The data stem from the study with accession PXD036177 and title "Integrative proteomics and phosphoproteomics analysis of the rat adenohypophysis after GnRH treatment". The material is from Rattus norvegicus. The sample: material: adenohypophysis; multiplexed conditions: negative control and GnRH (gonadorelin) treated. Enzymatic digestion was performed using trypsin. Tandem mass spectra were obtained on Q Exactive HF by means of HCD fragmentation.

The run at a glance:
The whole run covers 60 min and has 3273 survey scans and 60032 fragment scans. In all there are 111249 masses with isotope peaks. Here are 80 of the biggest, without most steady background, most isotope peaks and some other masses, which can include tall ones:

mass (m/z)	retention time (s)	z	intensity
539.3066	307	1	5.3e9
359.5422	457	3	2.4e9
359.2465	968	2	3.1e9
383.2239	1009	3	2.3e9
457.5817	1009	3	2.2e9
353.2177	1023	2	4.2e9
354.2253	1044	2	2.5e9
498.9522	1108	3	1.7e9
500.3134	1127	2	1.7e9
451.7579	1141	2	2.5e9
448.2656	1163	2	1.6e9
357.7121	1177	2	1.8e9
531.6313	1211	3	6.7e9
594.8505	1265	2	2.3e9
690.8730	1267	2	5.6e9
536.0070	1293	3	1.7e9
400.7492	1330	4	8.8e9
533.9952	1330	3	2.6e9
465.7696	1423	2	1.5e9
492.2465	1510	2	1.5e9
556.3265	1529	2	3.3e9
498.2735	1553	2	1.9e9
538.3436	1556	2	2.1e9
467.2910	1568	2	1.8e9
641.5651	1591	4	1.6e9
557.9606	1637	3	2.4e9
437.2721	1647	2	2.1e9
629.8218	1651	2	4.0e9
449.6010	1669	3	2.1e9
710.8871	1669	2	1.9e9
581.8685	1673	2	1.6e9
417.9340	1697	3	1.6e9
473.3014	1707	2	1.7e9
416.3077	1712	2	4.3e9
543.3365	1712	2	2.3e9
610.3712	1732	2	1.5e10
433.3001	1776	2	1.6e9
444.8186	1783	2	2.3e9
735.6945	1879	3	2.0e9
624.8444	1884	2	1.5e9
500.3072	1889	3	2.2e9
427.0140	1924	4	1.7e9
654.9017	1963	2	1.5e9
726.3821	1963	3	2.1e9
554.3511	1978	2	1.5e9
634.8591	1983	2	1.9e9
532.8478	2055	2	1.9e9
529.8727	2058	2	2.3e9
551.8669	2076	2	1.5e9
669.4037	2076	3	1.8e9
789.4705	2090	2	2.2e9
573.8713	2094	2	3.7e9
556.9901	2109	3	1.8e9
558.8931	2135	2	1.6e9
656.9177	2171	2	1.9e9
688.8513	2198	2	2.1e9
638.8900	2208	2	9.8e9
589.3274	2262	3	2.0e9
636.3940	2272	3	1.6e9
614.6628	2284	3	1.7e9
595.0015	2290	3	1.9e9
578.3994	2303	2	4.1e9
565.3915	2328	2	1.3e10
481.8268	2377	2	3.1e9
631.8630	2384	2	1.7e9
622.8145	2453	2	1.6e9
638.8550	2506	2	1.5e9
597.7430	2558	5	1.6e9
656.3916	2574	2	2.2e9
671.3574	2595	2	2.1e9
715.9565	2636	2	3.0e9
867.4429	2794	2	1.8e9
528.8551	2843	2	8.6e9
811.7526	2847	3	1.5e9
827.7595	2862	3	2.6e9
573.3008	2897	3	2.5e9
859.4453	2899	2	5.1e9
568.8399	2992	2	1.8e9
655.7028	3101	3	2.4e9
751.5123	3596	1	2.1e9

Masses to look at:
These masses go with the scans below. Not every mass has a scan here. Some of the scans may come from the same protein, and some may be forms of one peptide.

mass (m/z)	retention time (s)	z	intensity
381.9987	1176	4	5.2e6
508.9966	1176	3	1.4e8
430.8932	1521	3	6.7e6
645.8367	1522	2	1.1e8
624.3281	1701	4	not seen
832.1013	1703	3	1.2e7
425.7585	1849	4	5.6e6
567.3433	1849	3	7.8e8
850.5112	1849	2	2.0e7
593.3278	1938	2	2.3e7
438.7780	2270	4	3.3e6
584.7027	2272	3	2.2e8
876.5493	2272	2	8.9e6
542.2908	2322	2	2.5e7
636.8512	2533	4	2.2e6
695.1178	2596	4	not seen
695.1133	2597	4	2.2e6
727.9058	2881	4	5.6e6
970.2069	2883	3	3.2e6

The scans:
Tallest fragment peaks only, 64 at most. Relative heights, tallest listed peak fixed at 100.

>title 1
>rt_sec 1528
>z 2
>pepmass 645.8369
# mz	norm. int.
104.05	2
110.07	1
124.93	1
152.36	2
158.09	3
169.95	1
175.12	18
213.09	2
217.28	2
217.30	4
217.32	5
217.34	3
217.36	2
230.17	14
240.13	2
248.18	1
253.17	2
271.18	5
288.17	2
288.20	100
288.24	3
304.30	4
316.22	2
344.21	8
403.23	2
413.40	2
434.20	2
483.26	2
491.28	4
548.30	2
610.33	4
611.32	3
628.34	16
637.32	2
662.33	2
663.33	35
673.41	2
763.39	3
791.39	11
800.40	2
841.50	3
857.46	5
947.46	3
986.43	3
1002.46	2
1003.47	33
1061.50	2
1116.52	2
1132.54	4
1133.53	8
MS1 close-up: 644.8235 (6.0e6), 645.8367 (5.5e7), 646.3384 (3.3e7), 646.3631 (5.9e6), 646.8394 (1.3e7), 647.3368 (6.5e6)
Marked peaks:
175.12  y1 +R
288.20  y2 +I
403.23  y3 +D
628.34  y5 +QP
800.40  y7 +GD
947.46  y8 +F
344.21  b1 +(+229.16)-N
491.28  b2 +F
548.30  b3 +G
663.33  b4 +D
791.39  b5 +Q
1003.47  b7 +PD
158.09  y1-17
271.18  y2-17
483.26  y4-17
610.33  y5-18
611.32  y5-17
986.43  b7-17
316.22  a1
763.39  a5
637.32  parent-17^2
213.09  internal PD
230.17  intact tag
Sequence: (+229.16)-NFGDQPDIR 99%

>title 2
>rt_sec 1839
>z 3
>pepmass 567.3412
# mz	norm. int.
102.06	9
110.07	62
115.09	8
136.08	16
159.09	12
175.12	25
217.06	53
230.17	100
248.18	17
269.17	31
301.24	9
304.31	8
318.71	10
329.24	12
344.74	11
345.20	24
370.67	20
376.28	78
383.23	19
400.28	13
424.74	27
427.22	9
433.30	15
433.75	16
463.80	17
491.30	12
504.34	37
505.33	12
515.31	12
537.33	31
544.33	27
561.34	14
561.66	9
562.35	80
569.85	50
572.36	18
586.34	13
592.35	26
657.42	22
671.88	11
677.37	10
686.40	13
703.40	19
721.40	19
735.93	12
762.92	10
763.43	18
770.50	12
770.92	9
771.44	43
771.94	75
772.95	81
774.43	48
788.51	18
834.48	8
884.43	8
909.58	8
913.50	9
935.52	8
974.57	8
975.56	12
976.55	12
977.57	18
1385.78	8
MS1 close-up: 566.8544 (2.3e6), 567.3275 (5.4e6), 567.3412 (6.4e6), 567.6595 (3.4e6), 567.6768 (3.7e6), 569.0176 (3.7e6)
Marked peaks:
376.28  y1 +K(+229.16)
505.33  y2 +E
562.35  y3 +G
677.37  y4 +D
774.43  y5 +P
686.40  y10^2
329.24  b1 +(+229.16)-V
544.33  b3 +NT
657.42  b4 +L
770.50  b5 +I
463.80  b6^2 +R
569.85  b8^2 +PD
913.50  y6-17
909.58  b6-17
301.24  a1
561.34  parent-18^3
561.66  parent-17^3
102.06  E immonium
230.17  intact tag
Sequence: (+229.16)-VNTLIRPDGEK(+229.16) 99%

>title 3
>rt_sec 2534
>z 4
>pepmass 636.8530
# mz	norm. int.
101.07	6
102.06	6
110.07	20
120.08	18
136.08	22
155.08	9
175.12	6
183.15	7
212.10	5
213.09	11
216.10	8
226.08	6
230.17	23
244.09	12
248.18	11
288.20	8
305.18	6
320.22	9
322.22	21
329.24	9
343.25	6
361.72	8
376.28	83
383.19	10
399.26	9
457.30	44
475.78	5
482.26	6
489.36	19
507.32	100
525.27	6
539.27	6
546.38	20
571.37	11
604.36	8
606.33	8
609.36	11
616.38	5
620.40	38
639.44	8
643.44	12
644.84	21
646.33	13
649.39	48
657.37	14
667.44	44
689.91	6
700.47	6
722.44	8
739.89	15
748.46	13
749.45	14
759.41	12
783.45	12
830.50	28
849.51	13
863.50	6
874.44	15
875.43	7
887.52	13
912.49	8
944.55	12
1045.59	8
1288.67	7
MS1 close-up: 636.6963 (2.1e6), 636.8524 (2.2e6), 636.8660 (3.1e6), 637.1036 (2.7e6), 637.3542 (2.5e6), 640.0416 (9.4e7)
Marked peaks:
376.28  y1 +K(+229.16)
489.36  y2 +I
546.38  y3 +G
643.44  y4 +P
322.22  y4^2
399.26  y6^2 +PG
457.30  b2 +(+229.16)-QV
604.36  b3 +F
739.89  b10^2
874.44  b13^2 +PGD
944.55  b6-17
212.10  internal GPG
101.07  Q immonium
110.07  H immonium
120.08  F immonium
230.17  intact tag
Sequence: (+229.16)-QVFPLFHHQDPGDPGPGIK(+229.16) 90%
Looks chimeric with: (+229.16)-VQPIYGGTNEIMK(+229.16) (3+), giving y2 507.32, y3 620.40, b4 667.44, y4 749.45, b5 830.50, b6 887.52, b8 1045.59

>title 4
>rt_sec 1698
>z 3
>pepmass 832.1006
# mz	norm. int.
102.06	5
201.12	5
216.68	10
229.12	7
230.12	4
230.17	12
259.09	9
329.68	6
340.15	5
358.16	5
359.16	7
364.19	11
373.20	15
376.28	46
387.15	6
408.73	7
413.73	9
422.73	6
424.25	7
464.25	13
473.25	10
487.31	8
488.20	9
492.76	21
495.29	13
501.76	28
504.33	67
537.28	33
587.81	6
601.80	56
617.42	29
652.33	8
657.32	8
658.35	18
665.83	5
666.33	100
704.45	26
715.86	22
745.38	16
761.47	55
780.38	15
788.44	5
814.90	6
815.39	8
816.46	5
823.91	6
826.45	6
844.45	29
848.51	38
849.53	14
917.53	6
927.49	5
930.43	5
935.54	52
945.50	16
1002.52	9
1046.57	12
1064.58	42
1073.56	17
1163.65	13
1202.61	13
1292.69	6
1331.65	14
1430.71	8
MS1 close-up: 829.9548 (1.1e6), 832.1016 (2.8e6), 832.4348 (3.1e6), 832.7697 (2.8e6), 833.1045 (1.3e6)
Marked peaks:
376.28  y1 +K(+229.16)
504.33  y2 +Q
617.42  y3 +L
704.45  y4 +S
761.47  y5 +G
848.51  y6 +S
935.54  y7 +S
1064.58  y8 +E
1163.65  y9 +V
1292.69  y10 +E
424.25  b2 +(+229.16)-GH
495.29  b3 +A
658.35  b4 +Y
329.68  b4^2
745.38  b5 +S
373.20  b5^2
844.45  b6 +V
422.73  b6^2
945.50  b7 +T
473.25  b7^2
1002.52  b8 +G
501.76  b8^2
1073.56  b9 +A
537.28  b9^2
1202.61  b10 +E
601.80  b10^2
1331.65  b11 +E
666.33  b11^2
1430.71  b12 +V
715.86  b12^2
780.38  b13^2 +E
487.31  y2-17
917.53  y7-18
1046.57  y8-18
364.19  b5-18^2
826.45  b6-18
413.73  b6-18^2
927.49  b7-18
464.25  b7-18^2
492.76  b8-18^2
657.32  b11-18^2
814.90  b14-18^2
930.43  b17-18^2
816.46  a6
201.12  internal VT
229.12  internal EV
230.12  internal TGA
259.09  internal EE
340.15  internal EEV-18
358.16  internal EEV
359.16  internal TGAE
387.15  internal GAEE
102.06  E immonium
230.17  intact tag
Sequence: (+229.16)-GHAYSVTGAEEVESSGSLQK(+229.16) 99%

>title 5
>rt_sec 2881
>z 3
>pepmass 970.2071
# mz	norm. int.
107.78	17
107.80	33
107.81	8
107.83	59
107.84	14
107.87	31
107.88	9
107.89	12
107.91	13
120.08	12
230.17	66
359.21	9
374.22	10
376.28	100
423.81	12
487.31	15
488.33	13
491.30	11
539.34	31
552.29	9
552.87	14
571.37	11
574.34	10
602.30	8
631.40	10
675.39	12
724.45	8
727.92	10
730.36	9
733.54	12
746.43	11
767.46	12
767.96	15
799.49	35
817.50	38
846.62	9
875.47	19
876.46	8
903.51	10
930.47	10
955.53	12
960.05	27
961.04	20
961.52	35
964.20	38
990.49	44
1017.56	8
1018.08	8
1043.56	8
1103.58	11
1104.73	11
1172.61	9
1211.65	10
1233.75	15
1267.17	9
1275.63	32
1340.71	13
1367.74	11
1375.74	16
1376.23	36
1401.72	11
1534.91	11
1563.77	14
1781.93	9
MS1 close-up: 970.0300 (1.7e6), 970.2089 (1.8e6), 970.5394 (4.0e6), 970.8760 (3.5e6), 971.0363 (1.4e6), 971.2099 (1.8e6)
Marked peaks:
376.28  y1 +K(+229.16)
733.54  y2 +K(+229.16)
846.62  y3 +L
423.81  y3^2
488.33  y4^2 +E
552.87  y5^2 +E
1233.75  y6 +E
724.45  y8^2 +TL
1534.91  y9 +S
767.96  y9^2
817.50  y10^2 +V
903.51  y12^2 +GD
960.05  y13^2 +L
1017.56  y14^2 +D
1211.65  y18^2
374.22  b2 +(+229.16)-GS
487.31  b3 +L
574.34  b4 +S
675.39  b5 +T
746.43  b6 +A
875.47  b7 +E
990.49  b8 +D
1103.58  b9 +L
1275.63  b11 +GD
1267.17  b20^2
964.20  parent-18^3
230.17  intact tag
Sequence: (+229.16)-GSLSTAEDLGDVSTLEEELK(+229.16)K(+229.16) 99%

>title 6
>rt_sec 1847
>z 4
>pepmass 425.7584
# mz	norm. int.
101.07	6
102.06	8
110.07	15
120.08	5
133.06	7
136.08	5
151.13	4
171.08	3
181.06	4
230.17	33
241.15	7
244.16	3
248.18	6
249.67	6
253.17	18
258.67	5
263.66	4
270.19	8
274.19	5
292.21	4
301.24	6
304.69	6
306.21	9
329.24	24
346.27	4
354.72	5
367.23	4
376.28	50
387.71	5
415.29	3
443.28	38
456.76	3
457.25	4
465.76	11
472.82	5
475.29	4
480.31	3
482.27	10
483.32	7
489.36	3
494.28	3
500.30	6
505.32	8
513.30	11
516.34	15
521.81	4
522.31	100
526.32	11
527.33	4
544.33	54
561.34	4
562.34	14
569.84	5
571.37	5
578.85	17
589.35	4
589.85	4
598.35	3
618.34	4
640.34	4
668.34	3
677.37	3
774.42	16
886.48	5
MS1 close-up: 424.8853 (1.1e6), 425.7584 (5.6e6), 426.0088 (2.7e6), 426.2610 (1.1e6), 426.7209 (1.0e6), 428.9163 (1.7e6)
Same neutral mass as scan 2, in a different charge state and at about the same time. Shared peaks include scan 2's b1, b3, b8^2, y1, y2, y3, y4 and y5.
Marked peaks:
376.28  y1 +K(+229.16)
505.32  y2 +E
253.17  y2^2
562.34  y3 +G
677.37  y4 +D
774.42  y5 +P
387.71  y5^2
465.76  y6^2 +R
522.31  y7^2 +I
578.85  y8^2 +L
329.24  b1 +(+229.16)-V
443.28  b2 +N
544.33  b3 +T
569.84  b8^2
598.35  b9^2 +G
244.16  y2-18^2
456.76  y6-18^2
457.25  y6-17^2
513.30  y7-18^2
526.32  b3-18
561.34  b8-17^2
589.35  b9-18^2
589.85  b9-17^2
301.24  a1
415.29  a2
516.34  a3
270.19  internal IR
482.27  internal IRPD
102.06  E immonium
230.17  intact tag
Sequence: (+229.16)-VNTLIRPDGEK(+229.16) 99%

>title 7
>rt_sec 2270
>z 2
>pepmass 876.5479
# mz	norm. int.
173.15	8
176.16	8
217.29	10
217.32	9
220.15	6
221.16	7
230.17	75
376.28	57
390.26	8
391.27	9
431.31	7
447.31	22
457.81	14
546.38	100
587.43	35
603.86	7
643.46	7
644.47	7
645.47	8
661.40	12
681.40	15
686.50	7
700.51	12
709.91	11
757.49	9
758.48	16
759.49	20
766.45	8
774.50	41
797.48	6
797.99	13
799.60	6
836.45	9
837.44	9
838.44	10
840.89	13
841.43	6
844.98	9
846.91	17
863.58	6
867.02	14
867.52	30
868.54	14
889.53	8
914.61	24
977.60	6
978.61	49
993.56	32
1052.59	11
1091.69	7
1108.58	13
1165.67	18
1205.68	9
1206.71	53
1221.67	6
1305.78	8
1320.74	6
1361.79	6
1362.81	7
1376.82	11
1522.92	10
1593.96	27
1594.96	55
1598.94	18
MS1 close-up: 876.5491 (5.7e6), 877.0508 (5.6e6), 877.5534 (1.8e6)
Marked peaks:
376.28  y1 +K(+229.16)
447.31  y2 +A
546.38  y3 +V
661.40  y4 +D
774.50  y5 +I
889.53  y6 +D
1052.59  y7 +Y
1165.67  y8 +L
587.43  b1 +(+229.16)-K(+229.16)
700.51  b2 +L
863.58  b3 +Y
978.61  b4 +D
1091.69  b5 +I
1206.71  b6 +D
603.86  b6^2
1305.78  b7 +V
1376.82  b8 +A
230.17  intact tag
Sequence: (+229.16)-K(+229.16)LYDIDVAK(+229.16) 99%

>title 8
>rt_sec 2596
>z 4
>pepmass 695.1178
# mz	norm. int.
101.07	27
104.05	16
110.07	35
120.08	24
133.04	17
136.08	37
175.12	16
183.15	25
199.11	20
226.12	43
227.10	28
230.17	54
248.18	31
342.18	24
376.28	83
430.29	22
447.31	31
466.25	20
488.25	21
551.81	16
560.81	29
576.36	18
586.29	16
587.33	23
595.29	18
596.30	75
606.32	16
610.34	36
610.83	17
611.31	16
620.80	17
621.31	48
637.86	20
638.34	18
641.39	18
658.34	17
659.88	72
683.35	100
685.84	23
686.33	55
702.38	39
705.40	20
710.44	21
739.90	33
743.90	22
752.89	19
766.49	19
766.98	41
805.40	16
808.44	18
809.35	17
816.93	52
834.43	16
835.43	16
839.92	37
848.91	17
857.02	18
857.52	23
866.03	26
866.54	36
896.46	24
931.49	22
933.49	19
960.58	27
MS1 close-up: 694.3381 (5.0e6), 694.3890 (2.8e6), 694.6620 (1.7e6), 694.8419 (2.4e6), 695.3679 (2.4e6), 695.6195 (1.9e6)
Marked peaks:
175.12  y1 +R
586.29  y5
683.35  y6 +P
342.18  y6^2
896.46  y8 +NV
560.81  b6^2
610.34  b7^2 +V
659.88  b8^2 +V
739.90  b9^2 +C(+57.02)
805.40  b10^2 +M
848.91  b11^2 +S
551.81  b6-18^2
839.92  b11-18^2
101.07  Q immonium
104.05  M immonium
133.04  C(cam) immonium
230.17  intact tag
Sequence: (+229.16)-K(+229.16)EMSADVVC(+57.02)MSLANVPPGEQR with an M+1 precursor 90%

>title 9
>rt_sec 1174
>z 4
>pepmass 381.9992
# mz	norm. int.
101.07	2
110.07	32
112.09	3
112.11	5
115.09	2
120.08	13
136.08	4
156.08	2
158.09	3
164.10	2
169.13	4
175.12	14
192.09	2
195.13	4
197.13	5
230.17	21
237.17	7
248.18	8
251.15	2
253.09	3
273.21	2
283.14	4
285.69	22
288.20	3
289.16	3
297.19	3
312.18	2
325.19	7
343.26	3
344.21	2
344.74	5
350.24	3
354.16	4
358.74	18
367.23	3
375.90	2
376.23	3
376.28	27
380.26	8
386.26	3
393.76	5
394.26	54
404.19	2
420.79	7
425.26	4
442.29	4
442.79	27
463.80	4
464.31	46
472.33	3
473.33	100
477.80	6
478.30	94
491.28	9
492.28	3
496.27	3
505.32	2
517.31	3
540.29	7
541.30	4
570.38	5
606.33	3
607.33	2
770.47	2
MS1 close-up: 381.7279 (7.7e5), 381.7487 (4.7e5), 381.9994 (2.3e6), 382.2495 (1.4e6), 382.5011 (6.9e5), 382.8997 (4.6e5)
Marked peaks:
376.28  y1 +K(+229.16)
473.33  y2 +P
237.17  y2^2
570.38  y3 +P
285.69  y3^2
358.74  b2^2 +(+229.16)-K(+229.16)E
394.26  b3^2 +A
442.79  b4^2 +P
478.30  b5^2 +A
230.17  intact tag
Sequence: (+229.16)-K(+229.16)EAPAPPK(+229.16) 98%

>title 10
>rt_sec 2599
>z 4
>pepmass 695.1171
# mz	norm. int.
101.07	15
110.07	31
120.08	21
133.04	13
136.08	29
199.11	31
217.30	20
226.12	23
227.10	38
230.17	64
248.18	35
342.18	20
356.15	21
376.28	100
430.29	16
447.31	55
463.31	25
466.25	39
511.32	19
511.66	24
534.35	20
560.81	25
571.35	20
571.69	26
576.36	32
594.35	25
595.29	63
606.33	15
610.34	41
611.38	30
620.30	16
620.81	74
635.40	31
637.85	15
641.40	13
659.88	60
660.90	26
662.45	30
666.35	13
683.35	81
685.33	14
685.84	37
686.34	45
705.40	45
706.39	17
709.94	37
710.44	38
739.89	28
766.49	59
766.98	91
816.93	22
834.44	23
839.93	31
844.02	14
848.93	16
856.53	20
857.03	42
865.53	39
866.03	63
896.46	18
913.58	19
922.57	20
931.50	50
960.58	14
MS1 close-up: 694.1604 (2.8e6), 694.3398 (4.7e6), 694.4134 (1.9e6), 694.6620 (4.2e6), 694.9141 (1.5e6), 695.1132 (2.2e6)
Marked peaks:
683.35  y6
342.18  y6^2
896.46  y8 +NV
560.81  b6^2
610.34  b7^2 +V
659.88  b8^2 +V
739.89  b9^2 +C(+57.02)
848.93  b11^2 +MS
839.93  b11-18^2
101.07  Q immonium
133.04  C(cam) immonium
230.17  intact tag
Sequence: (+229.16)-K(+229.16)EMSADVVC(+57.02)MSLANVPPGEQR with an M+1 precursor 65%

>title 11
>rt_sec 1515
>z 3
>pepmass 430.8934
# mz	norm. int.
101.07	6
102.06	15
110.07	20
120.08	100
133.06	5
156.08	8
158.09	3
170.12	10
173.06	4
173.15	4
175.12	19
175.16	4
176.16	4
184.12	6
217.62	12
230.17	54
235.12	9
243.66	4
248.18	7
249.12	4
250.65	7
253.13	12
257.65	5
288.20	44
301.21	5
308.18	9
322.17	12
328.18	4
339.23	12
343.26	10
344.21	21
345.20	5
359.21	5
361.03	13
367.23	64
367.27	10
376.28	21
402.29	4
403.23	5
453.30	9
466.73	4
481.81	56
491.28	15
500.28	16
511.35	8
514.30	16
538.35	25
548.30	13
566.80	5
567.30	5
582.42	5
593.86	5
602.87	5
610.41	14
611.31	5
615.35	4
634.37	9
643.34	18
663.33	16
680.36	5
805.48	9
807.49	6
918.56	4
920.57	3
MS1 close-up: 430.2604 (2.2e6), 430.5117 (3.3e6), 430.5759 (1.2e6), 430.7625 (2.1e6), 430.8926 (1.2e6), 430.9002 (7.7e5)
Same neutral mass as scan 1, at another charge and at about the same time. Recurring here: that scan's b1, b2, b3, b4, y1, y2 and y3.
Marked peaks:
175.12  y1 +R
288.20  y2 +I
403.23  y3 +D
500.28  y4 +P
250.65  y4^2
344.21  b1 +(+229.16)-N
491.28  b2 +F
548.30  b3 +G
663.33  b4 +D
158.09  y1-17
611.31  y5-17
101.07  Q immonium
120.08  F immonium
230.17  intact tag
Sequence: (+229.16)-NFGDQPDIR 99%

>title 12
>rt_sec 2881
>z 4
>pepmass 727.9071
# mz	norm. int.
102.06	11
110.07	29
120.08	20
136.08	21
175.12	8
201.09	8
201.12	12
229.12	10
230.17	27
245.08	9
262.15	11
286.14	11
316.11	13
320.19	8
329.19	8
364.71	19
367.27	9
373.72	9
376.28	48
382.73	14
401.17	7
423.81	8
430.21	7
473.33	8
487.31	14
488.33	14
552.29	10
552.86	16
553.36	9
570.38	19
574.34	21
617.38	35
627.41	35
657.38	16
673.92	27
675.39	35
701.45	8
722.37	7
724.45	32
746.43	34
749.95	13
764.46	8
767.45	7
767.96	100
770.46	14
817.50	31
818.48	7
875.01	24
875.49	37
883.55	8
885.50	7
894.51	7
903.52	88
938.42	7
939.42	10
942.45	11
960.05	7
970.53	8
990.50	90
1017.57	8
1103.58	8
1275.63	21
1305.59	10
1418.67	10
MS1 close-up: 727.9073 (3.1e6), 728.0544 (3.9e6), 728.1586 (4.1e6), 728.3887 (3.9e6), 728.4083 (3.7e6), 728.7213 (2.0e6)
The same neutral mass as scan 5, at another charge and at about the same time. Recurring here: that scan's y3^2, y4^2, y8^2, y9^2, y10^2, y12^2, y13^2 and y14^2.
Marked peaks:
376.28  y1 +K(+229.16)
367.27  y2^2 +K(+229.16)
423.81  y3^2 +L
488.33  y4^2 +E
617.38  y6^2 +EE
673.92  y7^2 +L
724.45  y8^2 +T
767.96  y9^2 +S
817.50  y10^2 +V
875.01  y11^2 +D
903.52  y12^2 +G
960.05  y13^2 +L
1017.57  y14^2 +D
487.31  b3 +(+229.16)-GSL
574.34  b4 +S
675.39  b5 +T
746.43  b6 +A
990.50  b8 +ED
1103.58  b9 +L
1275.63  b11 +GD
894.51  y12-18^2
657.38  b5-18
201.09  internal AE
201.12  internal SL
229.12  internal DL
245.08  internal ED
286.14  internal DLG
316.11  internal AED
401.17  internal DLGD
102.06  E immonium
230.17  intact tag
Sequence: (+229.16)-GSLSTAEDLGDVSTLEEELK(+229.16)K(+229.16) 99%

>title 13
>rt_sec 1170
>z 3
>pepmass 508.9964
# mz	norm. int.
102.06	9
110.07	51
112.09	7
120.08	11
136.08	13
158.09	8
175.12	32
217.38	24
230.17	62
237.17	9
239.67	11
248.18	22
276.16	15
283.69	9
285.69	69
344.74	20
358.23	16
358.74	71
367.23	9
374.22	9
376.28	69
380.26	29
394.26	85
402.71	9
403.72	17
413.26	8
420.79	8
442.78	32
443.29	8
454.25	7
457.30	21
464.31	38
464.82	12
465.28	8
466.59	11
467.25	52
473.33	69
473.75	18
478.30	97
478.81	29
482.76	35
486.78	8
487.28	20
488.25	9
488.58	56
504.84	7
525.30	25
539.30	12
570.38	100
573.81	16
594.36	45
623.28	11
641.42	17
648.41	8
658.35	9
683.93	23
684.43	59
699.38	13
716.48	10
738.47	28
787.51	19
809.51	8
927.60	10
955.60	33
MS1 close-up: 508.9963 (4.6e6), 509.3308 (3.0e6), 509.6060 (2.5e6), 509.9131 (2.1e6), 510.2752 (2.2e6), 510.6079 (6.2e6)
Same neutral mass as scan 9, at another charge and at about the same time. Shared peaks include that scan's b3^2, b4^2, b5^2, y1, y2, y2^2, y3 and y3^2.
Marked peaks:
376.28  y1 +K(+229.16)
473.33  y2 +P
237.17  y2^2
570.38  y3 +P
285.69  y3^2
641.42  y4 +A
738.47  y5 +P
809.51  y6 +A
716.48  b2 +(+229.16)-K(+229.16)E
358.74  b2^2
787.51  b3 +A
394.26  b3^2
442.78  b4^2 +P
955.60  b5 +A
478.30  b5^2
927.60  a5
102.06  E immonium
230.17  intact tag
Sequence: (+229.16)-K(+229.16)EAPAPPK(+229.16) 99%

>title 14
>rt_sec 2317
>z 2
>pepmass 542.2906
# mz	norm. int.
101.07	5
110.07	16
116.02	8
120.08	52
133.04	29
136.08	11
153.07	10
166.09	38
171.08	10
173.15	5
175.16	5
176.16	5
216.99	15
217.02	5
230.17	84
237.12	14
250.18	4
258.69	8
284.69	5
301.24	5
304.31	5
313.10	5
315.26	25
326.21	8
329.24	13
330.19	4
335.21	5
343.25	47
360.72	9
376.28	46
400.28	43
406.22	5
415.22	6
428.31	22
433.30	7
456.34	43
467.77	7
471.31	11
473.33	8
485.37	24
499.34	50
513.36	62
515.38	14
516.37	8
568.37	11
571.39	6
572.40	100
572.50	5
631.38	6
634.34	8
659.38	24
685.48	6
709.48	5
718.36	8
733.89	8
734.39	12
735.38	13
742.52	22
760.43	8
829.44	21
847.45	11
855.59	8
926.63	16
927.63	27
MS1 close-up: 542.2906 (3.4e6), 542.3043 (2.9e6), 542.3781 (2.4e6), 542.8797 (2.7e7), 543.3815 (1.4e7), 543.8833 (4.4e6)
Marked peaks:
166.09  y1 +F
237.12  y2 +A
329.24  b1 +(+229.16)-V
428.31  b2 +V
499.34  b3 +A
659.38  b4 +C(+57.02)
760.43  b5 +T
847.45  b6 +S
829.44  b6-18
301.24  a1
631.38  a4
120.08  F immonium
133.04  C(cam) immonium
230.17  intact tag
Sequence: (+229.16)-VVAC(+57.02)TSAF 99%

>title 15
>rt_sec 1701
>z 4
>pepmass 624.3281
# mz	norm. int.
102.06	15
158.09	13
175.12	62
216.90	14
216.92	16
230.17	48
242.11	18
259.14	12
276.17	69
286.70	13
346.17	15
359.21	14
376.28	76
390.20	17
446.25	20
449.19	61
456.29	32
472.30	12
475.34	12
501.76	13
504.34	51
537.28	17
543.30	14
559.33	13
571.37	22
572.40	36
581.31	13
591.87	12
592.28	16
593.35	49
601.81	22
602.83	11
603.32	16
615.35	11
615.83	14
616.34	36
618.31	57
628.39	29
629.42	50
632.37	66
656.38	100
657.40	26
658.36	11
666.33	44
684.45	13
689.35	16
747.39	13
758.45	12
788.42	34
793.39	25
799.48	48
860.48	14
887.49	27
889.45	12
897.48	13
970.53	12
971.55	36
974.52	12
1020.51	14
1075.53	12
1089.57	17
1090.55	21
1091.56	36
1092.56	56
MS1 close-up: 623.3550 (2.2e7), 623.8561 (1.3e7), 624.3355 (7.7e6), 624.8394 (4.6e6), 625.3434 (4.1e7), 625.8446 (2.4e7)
Same neutral mass as scan 4, at another charge and at about the same time. Recurring here: that scan's b8^2, b9^2, b10^2, b11^2, y1 and y2.
Marked peaks:
376.28  y1 +K(+229.16)
504.34  y2 +Q
501.76  b8^2
537.28  b9^2 +A
601.81  b10^2 +E
666.33  b11^2 +E
102.06  E immonium
230.17  intact tag
Sequence: (+229.16)-GHAYSVTGAEEVESSGSLQK(+229.16) 90%
Looks chimeric with: (+229.16)-ELVLDNC(+57.02)R (2+), giving y1 175.12, y3 449.19, b2 472.30, b3 571.37, b4 684.45, b5 799.48

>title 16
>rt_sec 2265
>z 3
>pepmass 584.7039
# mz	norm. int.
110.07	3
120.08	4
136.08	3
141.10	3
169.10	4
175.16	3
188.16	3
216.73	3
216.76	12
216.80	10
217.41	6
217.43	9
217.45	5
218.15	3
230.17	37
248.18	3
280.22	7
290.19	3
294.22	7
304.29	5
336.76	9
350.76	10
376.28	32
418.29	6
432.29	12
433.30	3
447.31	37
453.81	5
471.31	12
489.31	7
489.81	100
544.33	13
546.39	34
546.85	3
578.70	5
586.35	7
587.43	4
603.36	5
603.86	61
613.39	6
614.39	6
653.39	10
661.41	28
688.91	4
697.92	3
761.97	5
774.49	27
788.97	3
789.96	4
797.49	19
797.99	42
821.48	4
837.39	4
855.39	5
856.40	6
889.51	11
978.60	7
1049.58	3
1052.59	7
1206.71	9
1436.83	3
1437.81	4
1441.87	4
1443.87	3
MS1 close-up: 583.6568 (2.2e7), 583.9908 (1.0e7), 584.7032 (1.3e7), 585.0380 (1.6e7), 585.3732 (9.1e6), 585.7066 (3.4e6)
Same neutral mass as scan 7, at another charge and at about the same time. Recurring here: scan 7's b6^2, y1, y2, y3, y4, y5, y6 and y7.
Marked peaks:
376.28  y1 +K(+229.16)
447.31  y2 +A
546.39  y3 +V
661.41  y4 +D
774.49  y5 +I
889.51  y6 +D
1052.59  y7 +Y
587.43  b1 +(+229.16)-K(+229.16)
294.22  b1^2
350.76  b2^2 +L
432.29  b3^2 +Y
978.60  b4 +D
489.81  b4^2
1206.71  b6 +ID
603.86  b6^2
653.39  b7^2 +V
688.91  b8^2 +A
578.70  parent-18^3
136.08  Y immonium
230.17  intact tag
Sequence: (+229.16)-K(+229.16)LYDIDVAK(+229.16) 99%

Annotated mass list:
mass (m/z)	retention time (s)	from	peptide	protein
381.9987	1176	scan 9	(+229.16)-K(+229.16)EAPAPPK(+229.16)	Rpl23a
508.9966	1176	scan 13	(+229.16)-K(+229.16)EAPAPPK(+229.16)	Rpl23a
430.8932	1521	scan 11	(+229.16)-NFGDQPDIR	Sf3b3
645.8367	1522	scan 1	(+229.16)-NFGDQPDIR	Sf3b3
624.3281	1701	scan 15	(+229.16)-GHAYSVTGAEEVESSGSLQK(+229.16)	Capn2
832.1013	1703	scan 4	(+229.16)-GHAYSVTGAEEVESSGSLQK(+229.16)	Capn2
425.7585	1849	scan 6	(+229.16)-VNTLIRPDGEK(+229.16)	Rpl23a
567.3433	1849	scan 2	(+229.16)-VNTLIRPDGEK(+229.16)	Rpl23a
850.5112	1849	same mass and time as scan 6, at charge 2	(+229.16)-VNTLIRPDGEK(+229.16)	Rpl23a
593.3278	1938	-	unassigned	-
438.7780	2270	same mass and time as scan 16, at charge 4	(+229.16)-K(+229.16)LYDIDVAK(+229.16)	Rpl23a
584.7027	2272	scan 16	(+229.16)-K(+229.16)LYDIDVAK(+229.16)	Rpl23a
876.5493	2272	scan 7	(+229.16)-K(+229.16)LYDIDVAK(+229.16)	Rpl23a
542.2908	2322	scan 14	(+229.16)-VVAC(+57.02)TSAF	Blvrb
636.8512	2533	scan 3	(+229.16)-QVFPLFHHQDPGDPGPGIK(+229.16)	Smg8
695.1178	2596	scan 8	(+229.16)-K(+229.16)EMSADVVC(+57.02)MSLANVPPGEQR with an M+1 precursor	Sf3b3
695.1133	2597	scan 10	(+229.16)-K(+229.16)EMSADVVC(+57.02)MSLANVPPGEQR with an M+1 precursor (uncertain)	Sf3b3, if the peptide is right
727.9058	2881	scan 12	(+229.16)-GSLSTAEDLGDVSTLEEELK(+229.16)K(+229.16)	Ddhd2
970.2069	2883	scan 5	(+229.16)-GSLSTAEDLGDVSTLEEELK(+229.16)K(+229.16)	Ddhd2

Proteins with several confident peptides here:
- Scans 1, 8 and 11: 2 peptides of Splicing factor 3B subunit 3 (Sf3b3, E9PT66). These scans cover residues 260-268 and 581-601 of its 1217 residues. Scan 10 may belong here too.
- Scans 2, 6, 7, 9, 13 and 16: 3 peptides of Large ribosomal subunit protein uL23 (Rpl23a, P62752). These scans cover residues 7-14 and 115-134 of its 156 residues.